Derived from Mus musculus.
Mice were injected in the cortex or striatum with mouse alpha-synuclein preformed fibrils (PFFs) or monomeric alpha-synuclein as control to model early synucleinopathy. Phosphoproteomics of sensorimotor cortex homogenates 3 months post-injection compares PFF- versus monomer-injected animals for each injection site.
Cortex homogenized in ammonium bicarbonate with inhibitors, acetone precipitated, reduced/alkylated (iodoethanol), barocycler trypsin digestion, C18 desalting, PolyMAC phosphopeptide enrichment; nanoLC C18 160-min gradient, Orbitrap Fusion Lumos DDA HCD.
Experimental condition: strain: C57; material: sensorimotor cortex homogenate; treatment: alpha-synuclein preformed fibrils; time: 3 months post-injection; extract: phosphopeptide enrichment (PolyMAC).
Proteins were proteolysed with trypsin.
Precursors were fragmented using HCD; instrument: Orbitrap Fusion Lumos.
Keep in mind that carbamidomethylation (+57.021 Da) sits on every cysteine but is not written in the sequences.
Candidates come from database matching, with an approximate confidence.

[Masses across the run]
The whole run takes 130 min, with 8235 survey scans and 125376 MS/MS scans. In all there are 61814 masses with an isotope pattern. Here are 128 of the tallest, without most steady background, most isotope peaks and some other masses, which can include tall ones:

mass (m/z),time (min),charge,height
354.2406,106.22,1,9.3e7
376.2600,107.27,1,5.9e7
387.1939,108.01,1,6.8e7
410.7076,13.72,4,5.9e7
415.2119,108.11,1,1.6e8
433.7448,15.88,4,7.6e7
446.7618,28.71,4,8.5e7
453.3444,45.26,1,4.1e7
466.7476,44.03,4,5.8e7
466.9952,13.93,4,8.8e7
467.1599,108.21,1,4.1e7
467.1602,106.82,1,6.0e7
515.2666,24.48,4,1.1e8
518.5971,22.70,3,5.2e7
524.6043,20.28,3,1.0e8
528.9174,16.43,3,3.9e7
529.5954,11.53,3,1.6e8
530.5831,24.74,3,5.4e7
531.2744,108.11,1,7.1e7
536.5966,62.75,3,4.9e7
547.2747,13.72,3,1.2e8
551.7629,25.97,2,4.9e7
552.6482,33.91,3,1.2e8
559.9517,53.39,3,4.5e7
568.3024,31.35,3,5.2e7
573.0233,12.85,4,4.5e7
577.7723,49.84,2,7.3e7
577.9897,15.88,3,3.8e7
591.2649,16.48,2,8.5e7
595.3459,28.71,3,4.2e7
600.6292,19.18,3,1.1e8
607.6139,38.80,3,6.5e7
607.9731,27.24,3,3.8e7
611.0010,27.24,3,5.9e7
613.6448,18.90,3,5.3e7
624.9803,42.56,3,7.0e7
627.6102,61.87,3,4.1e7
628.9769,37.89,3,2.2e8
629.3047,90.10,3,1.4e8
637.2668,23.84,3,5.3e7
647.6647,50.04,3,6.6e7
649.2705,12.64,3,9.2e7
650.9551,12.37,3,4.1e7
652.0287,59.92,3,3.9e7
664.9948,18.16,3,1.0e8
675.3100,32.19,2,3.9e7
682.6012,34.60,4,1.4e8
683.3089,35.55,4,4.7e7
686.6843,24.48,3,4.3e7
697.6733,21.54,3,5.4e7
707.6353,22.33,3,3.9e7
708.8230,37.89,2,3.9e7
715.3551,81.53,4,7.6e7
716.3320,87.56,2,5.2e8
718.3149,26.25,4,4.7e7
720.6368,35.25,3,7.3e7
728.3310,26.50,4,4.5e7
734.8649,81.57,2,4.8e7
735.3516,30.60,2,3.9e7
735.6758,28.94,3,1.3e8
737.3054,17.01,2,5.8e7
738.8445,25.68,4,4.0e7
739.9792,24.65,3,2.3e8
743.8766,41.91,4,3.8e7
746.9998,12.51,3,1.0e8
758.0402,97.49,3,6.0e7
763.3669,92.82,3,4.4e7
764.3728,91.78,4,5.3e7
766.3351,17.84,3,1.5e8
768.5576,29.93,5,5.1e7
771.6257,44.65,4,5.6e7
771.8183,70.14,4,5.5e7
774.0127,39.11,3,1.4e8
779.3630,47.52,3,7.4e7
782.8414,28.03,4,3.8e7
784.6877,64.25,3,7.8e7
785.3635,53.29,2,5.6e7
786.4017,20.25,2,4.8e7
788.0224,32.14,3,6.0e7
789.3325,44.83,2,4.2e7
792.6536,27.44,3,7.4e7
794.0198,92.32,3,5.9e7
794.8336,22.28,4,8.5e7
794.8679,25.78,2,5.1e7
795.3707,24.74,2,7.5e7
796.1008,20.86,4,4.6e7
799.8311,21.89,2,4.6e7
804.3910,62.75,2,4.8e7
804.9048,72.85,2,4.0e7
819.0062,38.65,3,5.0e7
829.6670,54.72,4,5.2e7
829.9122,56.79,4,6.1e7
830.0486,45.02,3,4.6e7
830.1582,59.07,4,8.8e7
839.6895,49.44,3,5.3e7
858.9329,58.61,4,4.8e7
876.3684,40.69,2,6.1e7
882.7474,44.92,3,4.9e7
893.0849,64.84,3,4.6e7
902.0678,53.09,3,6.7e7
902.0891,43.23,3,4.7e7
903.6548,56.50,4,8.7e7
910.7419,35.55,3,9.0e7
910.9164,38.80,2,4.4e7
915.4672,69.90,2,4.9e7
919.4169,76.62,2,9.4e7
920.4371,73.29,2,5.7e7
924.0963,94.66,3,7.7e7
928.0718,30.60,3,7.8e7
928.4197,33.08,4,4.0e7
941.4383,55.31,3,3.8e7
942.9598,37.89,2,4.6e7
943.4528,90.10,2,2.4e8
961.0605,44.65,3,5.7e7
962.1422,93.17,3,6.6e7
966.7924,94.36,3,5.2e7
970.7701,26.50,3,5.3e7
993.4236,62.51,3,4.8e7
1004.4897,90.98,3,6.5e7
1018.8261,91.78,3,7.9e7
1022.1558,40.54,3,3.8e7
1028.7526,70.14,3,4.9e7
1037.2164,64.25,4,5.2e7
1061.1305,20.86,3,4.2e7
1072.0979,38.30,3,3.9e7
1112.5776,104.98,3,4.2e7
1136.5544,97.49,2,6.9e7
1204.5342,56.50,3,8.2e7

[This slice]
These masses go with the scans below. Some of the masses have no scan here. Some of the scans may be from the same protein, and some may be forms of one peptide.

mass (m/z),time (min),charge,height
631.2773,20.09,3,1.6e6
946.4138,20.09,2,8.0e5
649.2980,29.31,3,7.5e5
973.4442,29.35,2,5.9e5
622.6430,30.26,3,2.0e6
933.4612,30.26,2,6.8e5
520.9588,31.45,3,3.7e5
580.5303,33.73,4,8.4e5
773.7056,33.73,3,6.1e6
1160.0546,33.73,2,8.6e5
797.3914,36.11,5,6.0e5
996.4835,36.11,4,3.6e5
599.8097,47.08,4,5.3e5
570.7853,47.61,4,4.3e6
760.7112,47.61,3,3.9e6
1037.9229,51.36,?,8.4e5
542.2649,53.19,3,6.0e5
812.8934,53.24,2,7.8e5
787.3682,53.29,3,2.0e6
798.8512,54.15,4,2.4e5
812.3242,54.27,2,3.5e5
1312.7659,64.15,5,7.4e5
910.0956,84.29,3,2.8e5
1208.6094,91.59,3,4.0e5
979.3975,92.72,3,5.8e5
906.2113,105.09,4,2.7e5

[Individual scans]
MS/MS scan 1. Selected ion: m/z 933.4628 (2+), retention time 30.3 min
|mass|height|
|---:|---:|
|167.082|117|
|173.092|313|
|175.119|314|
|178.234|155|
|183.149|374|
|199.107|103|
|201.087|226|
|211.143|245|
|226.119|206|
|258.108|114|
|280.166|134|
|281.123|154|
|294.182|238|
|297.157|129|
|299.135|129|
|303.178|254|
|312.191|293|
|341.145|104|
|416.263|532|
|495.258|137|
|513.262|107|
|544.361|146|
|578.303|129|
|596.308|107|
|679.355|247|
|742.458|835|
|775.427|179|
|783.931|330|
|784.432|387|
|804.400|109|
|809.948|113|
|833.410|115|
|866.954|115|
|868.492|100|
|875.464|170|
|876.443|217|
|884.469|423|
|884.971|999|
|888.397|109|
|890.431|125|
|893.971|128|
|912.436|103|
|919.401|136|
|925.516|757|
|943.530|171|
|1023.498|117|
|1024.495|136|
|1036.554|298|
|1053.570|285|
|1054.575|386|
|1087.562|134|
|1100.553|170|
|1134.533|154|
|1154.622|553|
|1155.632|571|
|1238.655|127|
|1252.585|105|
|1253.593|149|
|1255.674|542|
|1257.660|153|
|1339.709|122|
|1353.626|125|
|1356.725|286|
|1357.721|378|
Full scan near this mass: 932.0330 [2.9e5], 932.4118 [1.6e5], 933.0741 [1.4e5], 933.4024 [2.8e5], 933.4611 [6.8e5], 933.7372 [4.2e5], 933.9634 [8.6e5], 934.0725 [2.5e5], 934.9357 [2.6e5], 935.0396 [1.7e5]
Interpreted peaks:
  175.119 y1
  183.149 internal-PL-CO
  199.107 internal-PT
  211.143 internal-PL
  281.123 b4-H2O
  294.182 internal-PLT-H2O
  299.135 b4
  303.178 y2
  312.191 internal-PLT
  416.263 y3
  495.258 b6-H2O
  513.262 b6
  544.361 y4
  596.308 b7-H2O
  742.458 y6
  783.931 y15-H3PO4^2
  784.432 y15-H3PO4^2+i
  868.492 y8-H3PO4
  876.443 y16^2
  884.469 parent-H3PO4^2
  925.516 y9-H3PO4
  1023.498 y9
  1024.495 y9+i
  1053.570 y10-H3PO4
  1134.533 y10-NH3
  1154.622 y11-H3PO4
  1155.632 y11-H3PO4+i
  1255.674 y12-H3PO4
  1356.725 y13-H3PO4
  1357.721 y13-H3PO4+i
Proposed peptides:
1. GGSPLTTTQGGS(ph)PTKLQR, probability 99%
From: Catenin delta-2 (Ctnnd2, O35927)

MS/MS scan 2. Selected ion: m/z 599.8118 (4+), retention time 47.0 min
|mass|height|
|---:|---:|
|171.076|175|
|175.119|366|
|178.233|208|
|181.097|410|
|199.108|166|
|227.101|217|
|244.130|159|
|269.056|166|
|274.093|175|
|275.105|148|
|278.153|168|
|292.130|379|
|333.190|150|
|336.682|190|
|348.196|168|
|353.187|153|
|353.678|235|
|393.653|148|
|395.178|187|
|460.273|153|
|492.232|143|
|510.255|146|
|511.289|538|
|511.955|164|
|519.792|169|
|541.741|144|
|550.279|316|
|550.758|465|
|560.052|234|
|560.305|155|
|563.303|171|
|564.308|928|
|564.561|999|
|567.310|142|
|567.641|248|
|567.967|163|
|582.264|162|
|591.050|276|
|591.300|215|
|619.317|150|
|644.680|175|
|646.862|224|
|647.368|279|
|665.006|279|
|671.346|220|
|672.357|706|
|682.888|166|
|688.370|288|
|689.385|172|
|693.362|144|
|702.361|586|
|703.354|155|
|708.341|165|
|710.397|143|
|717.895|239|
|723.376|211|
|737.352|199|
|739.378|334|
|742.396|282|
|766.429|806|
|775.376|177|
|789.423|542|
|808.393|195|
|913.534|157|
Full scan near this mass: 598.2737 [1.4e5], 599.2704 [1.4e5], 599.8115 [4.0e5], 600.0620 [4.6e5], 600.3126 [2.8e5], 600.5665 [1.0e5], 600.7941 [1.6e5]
Interpreted peaks:
  171.076 b2-H3PO4
  269.056 b2
  336.682 y6^2
  348.196 y9^3
  460.273 y4
  511.289 y14^3
  619.317 internal-PAAHLE
  644.680 y18^3
  646.862 y11^2
  647.368 y11^2+i
  672.357 y6
  693.362 b14-H3PO4^2
  717.895 y13^2
  766.429 y14^2
  913.534 y8
Proposed peptides:
1. TS(ph)PVKSNAPAAHLEIKPDELAK, probability 65%
2. T(ph)SPVKSNAPAAHLEIKPDELAK, probability 20%
3. TSPVKS(ph)NAPAAHLEIKPDELAK, probability 5%
From: SPATS2-like protein (Spats2l, Q91WJ7)

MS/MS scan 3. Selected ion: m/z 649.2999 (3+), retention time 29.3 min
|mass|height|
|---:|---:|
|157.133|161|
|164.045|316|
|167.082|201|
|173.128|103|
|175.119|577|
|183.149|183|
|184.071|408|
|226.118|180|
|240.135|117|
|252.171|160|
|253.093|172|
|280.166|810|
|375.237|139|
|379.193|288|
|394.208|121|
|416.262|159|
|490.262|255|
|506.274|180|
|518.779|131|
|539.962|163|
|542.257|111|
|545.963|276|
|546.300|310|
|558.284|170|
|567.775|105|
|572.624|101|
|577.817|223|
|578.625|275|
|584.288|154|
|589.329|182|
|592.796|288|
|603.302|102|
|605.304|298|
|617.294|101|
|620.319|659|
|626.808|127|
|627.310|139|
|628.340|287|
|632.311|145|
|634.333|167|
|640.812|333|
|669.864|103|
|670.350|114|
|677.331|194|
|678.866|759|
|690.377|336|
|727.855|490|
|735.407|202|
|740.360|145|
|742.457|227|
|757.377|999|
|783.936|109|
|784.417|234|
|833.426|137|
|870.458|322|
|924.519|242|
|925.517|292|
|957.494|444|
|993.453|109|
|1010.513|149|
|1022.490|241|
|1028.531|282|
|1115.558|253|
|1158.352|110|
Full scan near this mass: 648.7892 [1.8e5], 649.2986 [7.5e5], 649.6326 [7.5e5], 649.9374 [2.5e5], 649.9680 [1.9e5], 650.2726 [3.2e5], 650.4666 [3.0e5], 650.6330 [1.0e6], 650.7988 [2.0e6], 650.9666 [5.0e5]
Compared with scan 1, this peptide measures about 79.97 Da heavier. The peaks in common include scan 1's y1, y3 and y6.
Interpreted peaks:
  175.119 y1
  184.071 b3-H3PO4
  394.208 b5-H3PO4
  416.262 y3
  567.775 y10-NH3^2
  577.817 y11-H3PO4^2
  626.808 y11^2
  627.310 y11^2+i
  628.340 y12-H3PO4^2
  677.331 y12^2
  678.866 y13-H3PO4^2
  727.855 y13^2
  735.407 y14-H3PO4^2
  742.457 y6
  783.936 y15-H3PO4^2
  925.517 y9-H3PO4
Proposed peptides:
1. GGS(ph)PLTTTQGGS(ph)PTKLQR, probability 95%
2. GGS(ph)PLTTT(ph)QGGSPTKLQR, probability 5%
From: Catenin delta-2 (Ctnnd2, O35927)

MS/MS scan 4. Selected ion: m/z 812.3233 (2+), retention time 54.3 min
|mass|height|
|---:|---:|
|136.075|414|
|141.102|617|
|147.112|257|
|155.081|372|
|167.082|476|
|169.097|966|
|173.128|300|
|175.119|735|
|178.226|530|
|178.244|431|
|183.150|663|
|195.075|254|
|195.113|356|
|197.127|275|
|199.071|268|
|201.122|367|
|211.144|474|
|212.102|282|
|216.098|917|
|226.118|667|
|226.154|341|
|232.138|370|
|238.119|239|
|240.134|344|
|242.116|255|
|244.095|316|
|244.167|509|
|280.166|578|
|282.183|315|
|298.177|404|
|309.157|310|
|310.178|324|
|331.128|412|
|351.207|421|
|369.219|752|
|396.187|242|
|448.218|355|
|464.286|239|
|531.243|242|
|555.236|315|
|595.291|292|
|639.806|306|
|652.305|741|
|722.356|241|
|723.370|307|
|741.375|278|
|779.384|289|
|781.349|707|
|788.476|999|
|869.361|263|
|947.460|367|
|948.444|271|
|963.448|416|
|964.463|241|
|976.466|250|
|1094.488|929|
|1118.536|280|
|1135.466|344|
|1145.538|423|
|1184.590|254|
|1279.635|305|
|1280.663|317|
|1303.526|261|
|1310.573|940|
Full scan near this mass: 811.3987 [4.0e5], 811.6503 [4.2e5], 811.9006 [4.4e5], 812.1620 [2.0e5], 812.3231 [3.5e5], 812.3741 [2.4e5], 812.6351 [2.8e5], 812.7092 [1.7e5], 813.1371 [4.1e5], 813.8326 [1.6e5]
Interpreted peaks:
  175.119 y1
  199.071 b2-NH3
  216.098 b2
  232.138 y2
  448.218 y4
  595.291 y5
  652.305 y6
  781.349 y7
  963.448 y9-H3PO4
  1094.488 y10-H3PO4
  1310.573 y12-H3PO4
Proposed peptides:
1. SQSEMS(ph)LEGFSEGR, probability 99%
From: Diacylglycerol lipase-alpha (Dagla, Q6WQJ1)

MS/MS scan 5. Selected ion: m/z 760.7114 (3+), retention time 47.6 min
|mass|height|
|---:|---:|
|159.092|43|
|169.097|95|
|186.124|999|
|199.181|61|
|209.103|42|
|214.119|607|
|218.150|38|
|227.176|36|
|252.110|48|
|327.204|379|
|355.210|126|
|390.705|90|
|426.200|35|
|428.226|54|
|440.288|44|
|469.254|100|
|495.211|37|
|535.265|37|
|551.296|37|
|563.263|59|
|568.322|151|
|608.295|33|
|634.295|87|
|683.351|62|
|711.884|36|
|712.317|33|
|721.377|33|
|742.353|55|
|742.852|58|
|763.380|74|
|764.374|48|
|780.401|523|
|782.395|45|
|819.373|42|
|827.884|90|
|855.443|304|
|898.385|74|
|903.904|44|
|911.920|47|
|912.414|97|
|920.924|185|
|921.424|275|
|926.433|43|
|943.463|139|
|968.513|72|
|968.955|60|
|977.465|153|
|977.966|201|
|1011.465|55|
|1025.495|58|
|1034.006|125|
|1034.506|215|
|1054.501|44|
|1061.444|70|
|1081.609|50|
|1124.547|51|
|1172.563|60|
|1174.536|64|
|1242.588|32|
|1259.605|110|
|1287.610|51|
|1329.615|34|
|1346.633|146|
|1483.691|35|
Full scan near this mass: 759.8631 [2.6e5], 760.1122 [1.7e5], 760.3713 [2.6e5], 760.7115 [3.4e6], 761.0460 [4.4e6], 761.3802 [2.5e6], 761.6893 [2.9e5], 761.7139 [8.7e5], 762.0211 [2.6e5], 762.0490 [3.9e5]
Interpreted peaks:
  159.092 imm W
  186.124 a2
  199.181 internal-II-CO
  209.103 internal-HA
  214.119 b2
  218.150 y2
  227.176 internal-II
  252.110 internal-NH
  327.204 b3
  355.210 y3
  390.705 y7^2
  426.200 internal-PDVN
  440.288 b4
  469.254 y4
  495.211 internal-WGNH
  551.296 y5-NH3
  563.263 internal-PDVNH
  568.322 y5
  634.295 internal-PDVNHA
  683.351 y6
  742.353 y13^2
  742.852 y13^2+i
  763.380 y7-NH3
  780.401 y7
  819.373 y15-NH3^2
  827.884 y15^2
  911.920 y16-H2O^2
  912.414 y16-NH3^2
  920.924 y16^2
  921.424 y16^2+i
  926.433 y8-NH3
  943.463 y8
  968.955 y17-NH3^2
  977.465 y17^2
  977.966 y17^2+i
  1025.495 y18-NH3^2
  1034.006 y18^2
  1034.506 y18^2+i
  1054.501 y9-NH3
  1172.563 y10
  1242.588 y11-NH3
  1259.605 y11
  1329.615 y12-NH3
  1346.633 y12
  1483.691 y13
Proposed peptides:
1. NVIIWGNHSSTQYPDVNHAK, probability 99%
From: Malate dehydrogenase, cytoplasmic (Mdh1, P14152)

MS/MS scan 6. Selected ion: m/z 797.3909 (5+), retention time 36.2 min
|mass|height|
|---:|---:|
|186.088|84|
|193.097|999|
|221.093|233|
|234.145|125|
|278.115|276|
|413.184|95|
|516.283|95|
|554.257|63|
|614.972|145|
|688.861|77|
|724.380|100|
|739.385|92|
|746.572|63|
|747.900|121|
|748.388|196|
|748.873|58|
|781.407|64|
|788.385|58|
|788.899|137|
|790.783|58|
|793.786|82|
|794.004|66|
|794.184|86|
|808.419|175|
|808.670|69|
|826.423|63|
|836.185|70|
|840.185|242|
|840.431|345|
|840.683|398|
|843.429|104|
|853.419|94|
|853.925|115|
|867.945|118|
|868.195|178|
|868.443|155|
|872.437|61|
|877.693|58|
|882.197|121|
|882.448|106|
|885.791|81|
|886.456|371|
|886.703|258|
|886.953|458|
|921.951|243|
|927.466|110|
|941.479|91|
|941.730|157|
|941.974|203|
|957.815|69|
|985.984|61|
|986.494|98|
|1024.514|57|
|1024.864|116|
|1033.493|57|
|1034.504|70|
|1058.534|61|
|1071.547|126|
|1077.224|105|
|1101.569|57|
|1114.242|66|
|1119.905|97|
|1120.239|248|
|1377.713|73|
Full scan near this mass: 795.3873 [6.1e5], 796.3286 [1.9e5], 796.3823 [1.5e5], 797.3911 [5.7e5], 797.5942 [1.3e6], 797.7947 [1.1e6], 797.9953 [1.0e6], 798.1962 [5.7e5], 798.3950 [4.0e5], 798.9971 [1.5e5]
Interpreted peaks:
  186.088 internal-GAG
  193.097 a2
  221.093 b2
  234.145 y2
  278.115 b3
  516.283 y5
  614.972 y17^3
  688.861 y13^2
  724.380 y14^2
  788.899 y15^2
  793.786 parent-H2O^5
  853.419 y16^2
  853.925 y16^2+i
  885.791 y25^3
  921.951 y17^2
  957.815 y27^3
  985.984 y18^2
  986.494 y18^2+i
  1024.514 y29^3
  1077.224 y31^3
  1119.905 y33^3
  1120.239 y33^3+i
Proposed peptides:
1. GYGYGQGAGTLSTDKGESLGIKHEEAPGHRPTTNPNASK, probability 90%
From: Cysteine and glycine-rich protein 1 (Csrp1, P97315)

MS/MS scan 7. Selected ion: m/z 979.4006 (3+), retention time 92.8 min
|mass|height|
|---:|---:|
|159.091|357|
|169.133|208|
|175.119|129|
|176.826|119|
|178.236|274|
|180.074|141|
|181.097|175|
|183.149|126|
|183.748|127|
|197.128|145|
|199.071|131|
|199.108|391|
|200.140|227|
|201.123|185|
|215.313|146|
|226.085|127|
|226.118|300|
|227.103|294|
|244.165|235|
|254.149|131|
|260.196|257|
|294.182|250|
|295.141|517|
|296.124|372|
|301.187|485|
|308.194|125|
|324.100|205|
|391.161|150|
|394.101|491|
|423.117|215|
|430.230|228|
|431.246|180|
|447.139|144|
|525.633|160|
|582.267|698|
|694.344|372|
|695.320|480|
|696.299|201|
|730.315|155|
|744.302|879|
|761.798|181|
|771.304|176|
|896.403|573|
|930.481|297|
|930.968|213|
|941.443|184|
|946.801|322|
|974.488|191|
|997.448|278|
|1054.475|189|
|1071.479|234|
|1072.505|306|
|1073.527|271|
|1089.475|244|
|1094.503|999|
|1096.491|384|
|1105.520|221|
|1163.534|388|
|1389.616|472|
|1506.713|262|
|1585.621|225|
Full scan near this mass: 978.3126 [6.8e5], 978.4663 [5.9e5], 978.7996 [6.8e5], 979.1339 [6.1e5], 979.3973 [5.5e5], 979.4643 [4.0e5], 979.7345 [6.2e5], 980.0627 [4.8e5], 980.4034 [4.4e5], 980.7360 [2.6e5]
Interpreted peaks:
  244.165 y2
  301.187 y3
  391.161 b4-H2O
  394.101 internal-PES(ph)
  423.117 internal-CMM
  430.230 y4
  582.267 y11-H3PO4^2
  694.344 y6
  695.320 y13-H3PO4^2
  744.302 y13^2
  896.403 y8
  997.448 y9
  1094.503 y10
  1163.534 y11-H3PO4
  1389.616 y13-H3PO4
Proposed peptides:
1. SSSFQDLYCMMVPES(ph)PTSDYTEGPK, probability 90%
From: Diacylglycerol lipase-alpha (Dagla, Q6WQJ1)

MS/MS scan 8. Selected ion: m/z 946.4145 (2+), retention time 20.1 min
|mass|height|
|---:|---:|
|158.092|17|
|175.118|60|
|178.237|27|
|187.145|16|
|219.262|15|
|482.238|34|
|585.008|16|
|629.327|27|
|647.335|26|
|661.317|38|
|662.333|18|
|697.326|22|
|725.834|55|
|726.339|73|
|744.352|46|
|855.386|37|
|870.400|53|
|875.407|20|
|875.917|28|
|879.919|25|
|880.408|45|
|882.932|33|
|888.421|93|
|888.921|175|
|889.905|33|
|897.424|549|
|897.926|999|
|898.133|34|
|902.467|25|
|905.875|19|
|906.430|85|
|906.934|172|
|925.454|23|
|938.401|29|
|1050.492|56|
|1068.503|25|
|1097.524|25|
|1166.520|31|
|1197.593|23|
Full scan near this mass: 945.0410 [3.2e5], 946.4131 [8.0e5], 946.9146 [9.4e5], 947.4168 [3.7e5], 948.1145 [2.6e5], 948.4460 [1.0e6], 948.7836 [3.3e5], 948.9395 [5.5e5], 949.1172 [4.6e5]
Interpreted peaks:
  158.092 y1-NH3
  175.118 y1
  187.145 a2
  482.238 y4
  629.327 b5
  661.317 y12-H3PO4^2
  697.326 y6
  725.834 y13-H3PO4^2
  726.339 b6-H2O
  744.352 b6
  870.400 b8-H3PO4
  897.424 parent-H3PO4^2
  897.926 parent-H3PO4^2+i
  906.430 y8-H2O
  1050.492 y10-H3PO4
  1097.524 b10-H3PO4
Proposed peptides:
1. LTEERDGS(ph)LNQSSGYR, probability 98%
From: Tyrosine-protein kinase Fyn (Fyn, P39688)

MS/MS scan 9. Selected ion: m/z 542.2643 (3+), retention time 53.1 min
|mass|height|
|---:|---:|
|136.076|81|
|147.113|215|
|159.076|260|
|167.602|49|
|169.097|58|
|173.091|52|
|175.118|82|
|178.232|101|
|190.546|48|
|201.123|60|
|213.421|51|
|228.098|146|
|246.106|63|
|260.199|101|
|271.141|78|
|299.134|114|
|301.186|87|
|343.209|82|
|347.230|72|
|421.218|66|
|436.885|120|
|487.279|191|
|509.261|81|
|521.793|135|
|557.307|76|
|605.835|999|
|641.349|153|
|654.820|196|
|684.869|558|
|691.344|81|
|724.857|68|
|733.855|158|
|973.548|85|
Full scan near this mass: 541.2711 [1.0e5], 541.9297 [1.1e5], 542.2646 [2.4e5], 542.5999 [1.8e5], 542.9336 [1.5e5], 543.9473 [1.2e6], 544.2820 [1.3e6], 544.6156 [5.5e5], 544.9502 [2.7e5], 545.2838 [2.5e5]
Interpreted peaks:
  147.113 y1
  159.076 b2
  169.097 internal-AP
  201.123 internal-IS
  228.098 b3-H2O
  246.106 b3
  260.199 y2
  299.134 b4-H2O
  347.230 y3
  487.279 y8^2
  521.793 y9-H3PO4^2
  557.307 y10-H3PO4^2
  605.835 y11-H3PO4^2
  641.349 y12-H3PO4^2
  654.820 y11^2
  684.869 y13-H3PO4^2
  724.857 y13-H2O^2
  733.855 y13^2
  973.548 y8
Proposed peptides:
1. SASAPAS(ph)PREMISLK, probability 99%
From: Catenin delta-2 (Ctnnd2, O35927)

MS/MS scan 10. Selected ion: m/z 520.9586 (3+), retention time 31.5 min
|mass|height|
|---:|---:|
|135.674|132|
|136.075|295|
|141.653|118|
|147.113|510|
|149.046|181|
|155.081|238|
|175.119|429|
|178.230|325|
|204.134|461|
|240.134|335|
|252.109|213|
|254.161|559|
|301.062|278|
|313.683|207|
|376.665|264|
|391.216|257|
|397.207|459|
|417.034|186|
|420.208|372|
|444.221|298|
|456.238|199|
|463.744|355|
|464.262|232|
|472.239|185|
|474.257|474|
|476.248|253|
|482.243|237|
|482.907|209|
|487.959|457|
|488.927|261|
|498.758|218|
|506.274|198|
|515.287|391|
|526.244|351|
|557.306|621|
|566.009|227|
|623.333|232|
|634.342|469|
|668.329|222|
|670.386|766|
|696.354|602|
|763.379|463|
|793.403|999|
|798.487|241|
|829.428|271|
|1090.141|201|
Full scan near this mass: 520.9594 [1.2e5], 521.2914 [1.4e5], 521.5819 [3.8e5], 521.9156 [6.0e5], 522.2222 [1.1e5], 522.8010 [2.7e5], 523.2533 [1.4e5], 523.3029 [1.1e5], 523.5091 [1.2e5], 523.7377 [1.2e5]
Interpreted peaks:
  147.113 y1
  204.134 y2
  420.208 y4
  444.221 b4
  464.262 b8^2
  506.274 b9-NH3^2
  515.287 parent-NH3^3
  557.306 b5
  634.342 y6
  670.386 b6
  763.379 y7
  798.487 b7
Proposed peptides:
1. GRTELLKETISEGK, probability 99%
From: Myelin-oligodendrocyte glycoprotein (Mog, Q61885)

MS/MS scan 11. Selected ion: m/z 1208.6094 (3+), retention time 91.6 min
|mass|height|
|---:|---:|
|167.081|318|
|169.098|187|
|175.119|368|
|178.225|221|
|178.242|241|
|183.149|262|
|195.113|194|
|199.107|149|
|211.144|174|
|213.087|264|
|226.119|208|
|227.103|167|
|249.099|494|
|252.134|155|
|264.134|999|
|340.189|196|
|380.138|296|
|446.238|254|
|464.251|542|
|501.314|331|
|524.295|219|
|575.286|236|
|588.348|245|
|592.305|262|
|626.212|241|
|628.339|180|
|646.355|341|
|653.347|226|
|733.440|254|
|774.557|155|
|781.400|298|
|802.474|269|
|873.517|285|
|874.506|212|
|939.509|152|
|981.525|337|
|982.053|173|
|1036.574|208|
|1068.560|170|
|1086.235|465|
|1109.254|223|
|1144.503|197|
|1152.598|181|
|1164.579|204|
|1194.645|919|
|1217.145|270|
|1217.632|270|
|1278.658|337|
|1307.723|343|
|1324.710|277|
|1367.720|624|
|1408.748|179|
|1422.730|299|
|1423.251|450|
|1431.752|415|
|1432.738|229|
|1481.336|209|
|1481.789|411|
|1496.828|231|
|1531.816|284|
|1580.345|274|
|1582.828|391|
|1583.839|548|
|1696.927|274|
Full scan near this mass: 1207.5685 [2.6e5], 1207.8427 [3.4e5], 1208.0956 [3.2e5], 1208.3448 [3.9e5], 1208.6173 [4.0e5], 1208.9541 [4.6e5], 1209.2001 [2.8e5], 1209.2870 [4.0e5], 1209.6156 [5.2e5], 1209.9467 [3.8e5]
Interpreted peaks:
  175.119 y1
  464.251 b5-H2O
  501.314 y4
  588.348 y5
  802.474 y7
  873.517 y8
  1036.574 y9
  1194.645 y11
  1307.723 y12
  1582.828 y15
  1583.839 y15+i
Proposed peptides:
1. VTSPPTVQSTISSS(ph)PIHQLSSTIGTYATLSPTKR isolated at M+1, probability 20%
2. VTS(ph)PPTVQSTISSSPIHQLSSTIGTYATLSPTKR isolated at M+1, probability 20%
3. VTSPPTVQSTIS(ph)SSPIHQLSSTIGTYATLSPTKR isolated at M+1, probability 10%
4. VTSPPTVQSTISS(ph)SPIHQLSSTIGTYATLSPTKR isolated at M+1, probability 10%
5. something unlisted, probability 40%
From: Catenin delta-2 (Ctnnd2, O35927), if the peptide is right

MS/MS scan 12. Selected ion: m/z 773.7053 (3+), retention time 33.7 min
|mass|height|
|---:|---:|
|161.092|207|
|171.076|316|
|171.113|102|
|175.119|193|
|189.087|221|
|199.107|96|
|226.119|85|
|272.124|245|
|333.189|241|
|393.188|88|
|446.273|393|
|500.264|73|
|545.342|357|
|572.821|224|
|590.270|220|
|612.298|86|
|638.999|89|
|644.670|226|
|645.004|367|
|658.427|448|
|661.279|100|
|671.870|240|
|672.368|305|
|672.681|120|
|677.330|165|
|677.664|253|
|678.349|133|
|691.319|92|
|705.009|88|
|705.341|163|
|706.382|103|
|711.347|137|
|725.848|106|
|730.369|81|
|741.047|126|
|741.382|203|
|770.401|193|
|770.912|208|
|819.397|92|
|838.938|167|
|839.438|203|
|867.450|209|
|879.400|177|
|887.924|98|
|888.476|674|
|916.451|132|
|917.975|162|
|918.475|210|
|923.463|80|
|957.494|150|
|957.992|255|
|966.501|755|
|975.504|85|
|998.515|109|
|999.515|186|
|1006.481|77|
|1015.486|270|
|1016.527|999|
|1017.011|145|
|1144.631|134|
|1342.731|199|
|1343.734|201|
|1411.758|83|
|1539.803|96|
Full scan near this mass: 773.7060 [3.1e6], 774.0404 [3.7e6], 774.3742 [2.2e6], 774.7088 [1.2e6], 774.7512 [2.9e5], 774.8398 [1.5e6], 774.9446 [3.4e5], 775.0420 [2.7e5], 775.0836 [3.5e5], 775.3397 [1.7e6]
Interpreted peaks:
  161.092 a2
  171.076 b2-H2O
  171.113 internal-TP-CO
  175.119 y1
  189.087 b2
  199.107 internal-TP
  272.124 b3-H2O
  333.189 y3
  393.188 internal-PTGH
  446.273 y4
  500.264 y9-NH3^2
  545.342 y5
  572.821 y10^2
  658.427 y6
  671.870 y12^2
  672.368 y12^2+i
  677.330 y19^3
  677.664 y19^3+i
  706.382 y13-H3PO4^2
  741.047 parent-H3PO4^3
  741.382 parent-H3PO4^3+i
  770.401 y15-H3PO4^2
  819.397 y15^2
  838.938 y16-H3PO4^2
  839.438 y16-H3PO4^2+i
  867.450 y17-H3PO4^2
  879.400 b10-H3PO4
  887.924 y16^2
  888.476 y8
  916.451 y17^2
  917.975 y18-H3PO4^2
  918.475 y18-H3PO4^2+i
  966.501 y19-H3PO4^2
  998.515 y9-H2O
  999.515 y9-NH3
  1006.481 y19-H2O^2
  1015.486 y19^2
  1016.527 y9
  1017.011 y20-H3PO4^2
  1144.631 y10
  1342.731 y12
  1343.734 y12+i
  1411.758 y13-H3PO4
  1539.803 y15-H3PO4
Proposed peptides:
1. TSTPTGHGAS(ph)PTKQDDLVISAR, probability 99%
From: Diacylglycerol lipase-alpha (Dagla, Q6WQJ1)

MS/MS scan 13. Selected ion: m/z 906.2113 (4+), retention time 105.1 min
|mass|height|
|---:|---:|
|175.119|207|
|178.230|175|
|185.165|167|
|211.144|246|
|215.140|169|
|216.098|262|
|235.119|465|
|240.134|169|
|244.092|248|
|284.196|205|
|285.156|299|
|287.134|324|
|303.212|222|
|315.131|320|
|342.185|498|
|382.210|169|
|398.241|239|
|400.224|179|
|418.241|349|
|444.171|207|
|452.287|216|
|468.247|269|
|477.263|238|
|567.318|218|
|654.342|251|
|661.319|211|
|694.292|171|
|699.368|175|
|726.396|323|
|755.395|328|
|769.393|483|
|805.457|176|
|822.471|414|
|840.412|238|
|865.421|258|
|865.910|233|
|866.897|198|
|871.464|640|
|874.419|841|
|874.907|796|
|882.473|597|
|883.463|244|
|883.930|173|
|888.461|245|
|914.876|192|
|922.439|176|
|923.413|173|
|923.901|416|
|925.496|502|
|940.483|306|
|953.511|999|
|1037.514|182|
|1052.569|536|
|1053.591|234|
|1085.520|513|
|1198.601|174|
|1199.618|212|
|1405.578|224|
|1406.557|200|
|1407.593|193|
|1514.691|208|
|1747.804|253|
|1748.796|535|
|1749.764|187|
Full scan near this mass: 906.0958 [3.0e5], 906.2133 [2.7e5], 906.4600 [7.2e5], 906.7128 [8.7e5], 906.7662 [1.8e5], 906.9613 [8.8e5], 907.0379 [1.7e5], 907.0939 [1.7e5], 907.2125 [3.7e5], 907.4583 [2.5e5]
Interpreted peaks:
  284.196 internal-LAV
  285.156 internal-NAV
  287.134 internal-TNA
  303.212 y2
  315.131 internal-QDA
  342.185 b3
  398.241 internal-NAVI
  400.224 y3-H2O
  418.241 y3
  452.287 internal-PIIQ
  567.318 internal-PIIQD
  661.319 y5
  694.292 internal-PHSGWE
  769.393 b7
  871.464 y7
  874.419 y15-H3PO4^2
  882.473 b8
  914.876 y15-NH3^2
  923.413 y15^2
  940.483 y8-H3PO4
  953.511 b9
  1052.569 b10
  1747.804 y15-H3PO4
Proposed peptides:
1. MPIIQDALAVLTNAVIIPHSGWENS(ph)PLQDDRK, probability 85%
2. MPIIQDALAVLTNAVIIPHS(ph)GWENSPLQDDRK, probability 5%
From: Catenin delta-2 (Ctnnd2, O35927)

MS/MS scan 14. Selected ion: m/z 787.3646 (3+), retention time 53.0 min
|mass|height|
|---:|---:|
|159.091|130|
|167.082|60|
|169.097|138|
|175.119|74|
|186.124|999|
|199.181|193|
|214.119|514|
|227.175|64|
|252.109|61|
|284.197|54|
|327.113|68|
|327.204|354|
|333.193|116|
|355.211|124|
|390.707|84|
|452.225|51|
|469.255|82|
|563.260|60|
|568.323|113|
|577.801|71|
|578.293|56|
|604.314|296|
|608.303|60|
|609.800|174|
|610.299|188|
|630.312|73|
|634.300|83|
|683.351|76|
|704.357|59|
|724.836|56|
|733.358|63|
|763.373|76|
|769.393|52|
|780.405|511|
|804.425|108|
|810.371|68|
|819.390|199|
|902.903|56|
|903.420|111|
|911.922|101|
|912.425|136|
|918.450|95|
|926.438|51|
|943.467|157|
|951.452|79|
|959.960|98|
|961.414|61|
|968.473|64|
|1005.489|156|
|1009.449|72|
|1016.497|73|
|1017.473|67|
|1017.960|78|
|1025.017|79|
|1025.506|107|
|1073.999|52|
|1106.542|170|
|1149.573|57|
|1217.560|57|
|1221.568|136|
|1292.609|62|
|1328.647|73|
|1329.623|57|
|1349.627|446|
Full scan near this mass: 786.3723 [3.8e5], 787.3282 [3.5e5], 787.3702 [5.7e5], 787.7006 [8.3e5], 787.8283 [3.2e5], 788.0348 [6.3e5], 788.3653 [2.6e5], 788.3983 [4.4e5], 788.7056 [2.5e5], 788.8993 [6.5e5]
Relative to scan 5, this peptide measures about 79.96 Da heavier. The peaks in common include that scan's b3, y3, y4, y5, y6, y7, y7^2 and y8. Shifted by that mass, divided by the ion's charge: that scan's y18^2 to 1073.999.
Interpreted peaks:
  159.091 imm W
  186.124 a2
  199.181 internal-II-CO
  214.119 b2
  227.175 internal-II
  252.109 internal-NH
  327.204 b3
  355.211 y3
  390.707 y7^2
  452.225 y4-NH3
  469.255 y4
  563.260 internal-PDVNH
  568.323 y5
  630.312 y11^2
  634.300 internal-PDVNHA
  683.351 y6
  733.358 y13-H3PO4^2
  763.373 y7-NH3
  780.405 y7
  911.922 y16-H3PO4^2
  912.425 y16-H3PO4^2+i
  926.438 y8-NH3
  943.467 y8
  968.473 y17-H3PO4^2
  1025.017 y18-H3PO4^2
  1073.999 y18^2
  1328.647 y12-H3PO4
Proposed peptides:
1. NVIIWGNHS(ph)STQYPDVNHAK, probability 55%
2. NVIIWGNHSS(ph)TQYPDVNHAK, probability 30%
3. NVIIWGNHSST(ph)QYPDVNHAK, probability 10%
From: Malate dehydrogenase, cytoplasmic (Mdh1, P14152)

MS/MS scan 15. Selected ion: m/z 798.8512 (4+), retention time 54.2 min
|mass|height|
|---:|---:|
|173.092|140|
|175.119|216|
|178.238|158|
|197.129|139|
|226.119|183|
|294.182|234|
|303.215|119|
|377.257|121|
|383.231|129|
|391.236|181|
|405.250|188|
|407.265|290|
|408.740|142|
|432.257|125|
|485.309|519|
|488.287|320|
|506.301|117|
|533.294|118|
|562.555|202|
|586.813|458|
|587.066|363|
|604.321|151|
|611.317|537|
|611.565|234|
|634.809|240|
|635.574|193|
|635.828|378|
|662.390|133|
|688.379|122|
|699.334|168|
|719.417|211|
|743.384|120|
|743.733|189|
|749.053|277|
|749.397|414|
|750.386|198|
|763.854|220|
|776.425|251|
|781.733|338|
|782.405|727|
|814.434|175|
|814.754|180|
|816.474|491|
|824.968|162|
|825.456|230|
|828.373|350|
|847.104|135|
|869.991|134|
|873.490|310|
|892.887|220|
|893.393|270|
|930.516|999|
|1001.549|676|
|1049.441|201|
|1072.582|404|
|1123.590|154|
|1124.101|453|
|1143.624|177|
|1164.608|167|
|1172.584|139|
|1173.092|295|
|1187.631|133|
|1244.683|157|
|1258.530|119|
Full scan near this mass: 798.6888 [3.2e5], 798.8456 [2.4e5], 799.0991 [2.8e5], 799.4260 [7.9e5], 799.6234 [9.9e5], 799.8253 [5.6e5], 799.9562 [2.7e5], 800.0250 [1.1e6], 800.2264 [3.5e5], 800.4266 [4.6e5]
Interpreted peaks:
  173.092 b2
  175.119 y1
  303.215 y2
  432.257 y3
  634.809 y10^2
  699.334 y11^2
  763.854 y12^2
  816.474 b9-H2O
  828.373 y13^2
  892.887 y14^2
  893.393 y14^2+i
  1049.441 y17-H3PO4^2
  1258.530 y21-H3PO4^2
Proposed peptides:
1. TAPPVLPTGYDS(ph)EEEEESRPMSYDEKR, probability 70%
2. TAPPVLPT(ph)GYDSEEEEESRPMSYDEKR, probability 10%
3. TAPPVLPTGY(ph)DSEEEEESRPMSYDEKR, probability 10%
From: Bromodomain-containing protein 2 (Brd2, Q7JJ13)

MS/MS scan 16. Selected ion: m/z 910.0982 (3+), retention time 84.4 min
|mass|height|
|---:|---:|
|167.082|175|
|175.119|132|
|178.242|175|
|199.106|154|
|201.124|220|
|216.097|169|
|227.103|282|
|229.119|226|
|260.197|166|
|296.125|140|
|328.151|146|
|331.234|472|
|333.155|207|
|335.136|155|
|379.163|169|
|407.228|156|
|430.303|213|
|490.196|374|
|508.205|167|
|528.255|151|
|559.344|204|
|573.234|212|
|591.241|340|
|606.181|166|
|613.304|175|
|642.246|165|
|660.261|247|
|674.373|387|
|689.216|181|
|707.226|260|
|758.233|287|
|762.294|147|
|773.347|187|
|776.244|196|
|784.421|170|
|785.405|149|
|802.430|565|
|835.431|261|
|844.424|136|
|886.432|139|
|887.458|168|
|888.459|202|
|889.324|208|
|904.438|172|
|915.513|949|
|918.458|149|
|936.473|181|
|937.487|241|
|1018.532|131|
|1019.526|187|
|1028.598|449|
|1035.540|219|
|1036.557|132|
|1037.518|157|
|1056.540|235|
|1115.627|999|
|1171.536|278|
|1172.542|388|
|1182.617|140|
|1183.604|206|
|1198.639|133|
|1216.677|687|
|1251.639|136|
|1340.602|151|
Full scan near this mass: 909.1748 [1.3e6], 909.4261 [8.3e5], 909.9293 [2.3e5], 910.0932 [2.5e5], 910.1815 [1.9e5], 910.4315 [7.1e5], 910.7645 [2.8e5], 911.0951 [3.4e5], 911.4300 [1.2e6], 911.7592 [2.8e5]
Interpreted peaks:
  201.124 a2
  229.119 b2
  407.228 y3
  762.294 y6
  835.431 b7
  918.458 b8-H2O
  936.473 b8
  1018.532 b9-NH3
  1035.540 b9
  1171.536 y10
  1172.542 y10+i
  1182.617 b10
  1251.639 b11-H2O
Proposed peptides:
1. DLLLDHQTVFSQCPALQTSS(ph)PYK, probability 45%
2. DLLLDHQTVFSQCPALQT(ph)SSPYK, probability 30%
3. DLLLDHQTVFSQCPALQTS(ph)SPYK, probability 10%
From: Protein dispatched homolog 2 (Disp2, Q8CIP5)

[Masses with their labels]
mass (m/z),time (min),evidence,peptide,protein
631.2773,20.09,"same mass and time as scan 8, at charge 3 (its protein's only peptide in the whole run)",LTEERDGS(ph)LNQSSGYR,Fyn (rests on one peptide)
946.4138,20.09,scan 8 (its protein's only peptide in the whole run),LTEERDGS(ph)LNQSSGYR,Fyn (rests on one peptide)
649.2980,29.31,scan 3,GGS(ph)PLTTTQGGS(ph)PTKLQR (site uncertain),Ctnnd2
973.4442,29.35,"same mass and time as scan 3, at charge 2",GGS(ph)PLTTTQGGS(ph)PTKLQR (site uncertain),Ctnnd2
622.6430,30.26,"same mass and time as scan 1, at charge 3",GGSPLTTTQGGS(ph)PTKLQR,Ctnnd2
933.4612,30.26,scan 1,GGSPLTTTQGGS(ph)PTKLQR,Ctnnd2
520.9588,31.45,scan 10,GRTELLKETISEGK,Mog
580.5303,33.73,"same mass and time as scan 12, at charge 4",TSTPTGHGAS(ph)PTKQDDLVISAR,Dagla
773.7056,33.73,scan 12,TSTPTGHGAS(ph)PTKQDDLVISAR,Dagla
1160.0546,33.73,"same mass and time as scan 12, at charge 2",TSTPTGHGAS(ph)PTKQDDLVISAR,Dagla
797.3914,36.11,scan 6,GYGYGQGAGTLSTDKGESLGIKHEEAPGHRPTTNPNASK,Csrp1
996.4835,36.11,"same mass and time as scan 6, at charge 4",GYGYGQGAGTLSTDKGESLGIKHEEAPGHRPTTNPNASK,Csrp1
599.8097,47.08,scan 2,TS(ph)PVKSNAPAAHLEIKPDELAK (site uncertain),Spats2l
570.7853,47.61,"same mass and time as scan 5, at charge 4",NVIIWGNHSSTQYPDVNHAK,Mdh1
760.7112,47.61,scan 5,NVIIWGNHSSTQYPDVNHAK,Mdh1
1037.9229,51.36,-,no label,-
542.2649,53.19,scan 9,SASAPAS(ph)PREMISLK,Ctnnd2
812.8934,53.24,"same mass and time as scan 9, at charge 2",SASAPAS(ph)PREMISLK,Ctnnd2
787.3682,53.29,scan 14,NVIIWGNHS(ph)STQYPDVNHAK (site uncertain),Mdh1
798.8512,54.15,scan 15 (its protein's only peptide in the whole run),TAPPVLPTGYDS(ph)EEEEESRPMSYDEKR (site uncertain),Brd2 (rests on one peptide)
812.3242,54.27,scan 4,SQSEMS(ph)LEGFSEGR,Dagla
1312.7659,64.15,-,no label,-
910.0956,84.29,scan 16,DLLLDHQTVFSQCPALQTSS(ph)PYK (site uncertain),Disp2
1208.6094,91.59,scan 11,VTSPPTVQSTISSS(ph)PIHQLSSTIGTYATLSPTKR isolated at M+1 (only a guess),"Ctnnd2, if the peptide is right"
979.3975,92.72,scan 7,SSSFQDLYCMMVPES(ph)PTSDYTEGPK,Dagla
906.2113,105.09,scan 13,MPIIQDALAVLTNAVIIPHSGWENS(ph)PLQDDRK (site uncertain),Ctnnd2

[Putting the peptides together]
- Scans 1, 3, 9 and 13: 3 peptides of Catenin delta-2 (Ctnnd2, O35927). These scans cover residues 262-279, 669-700 and 1092-1106 of its 1247 residues. Scan 11 may belong here too.
- Scans 4, 7 and 12: 3 peptides of Diacylglycerol lipase-alpha (Dagla, Q6WQJ1). These scans cover residues 728-741, 929-953 and 1023-1044 of its 1044 residues.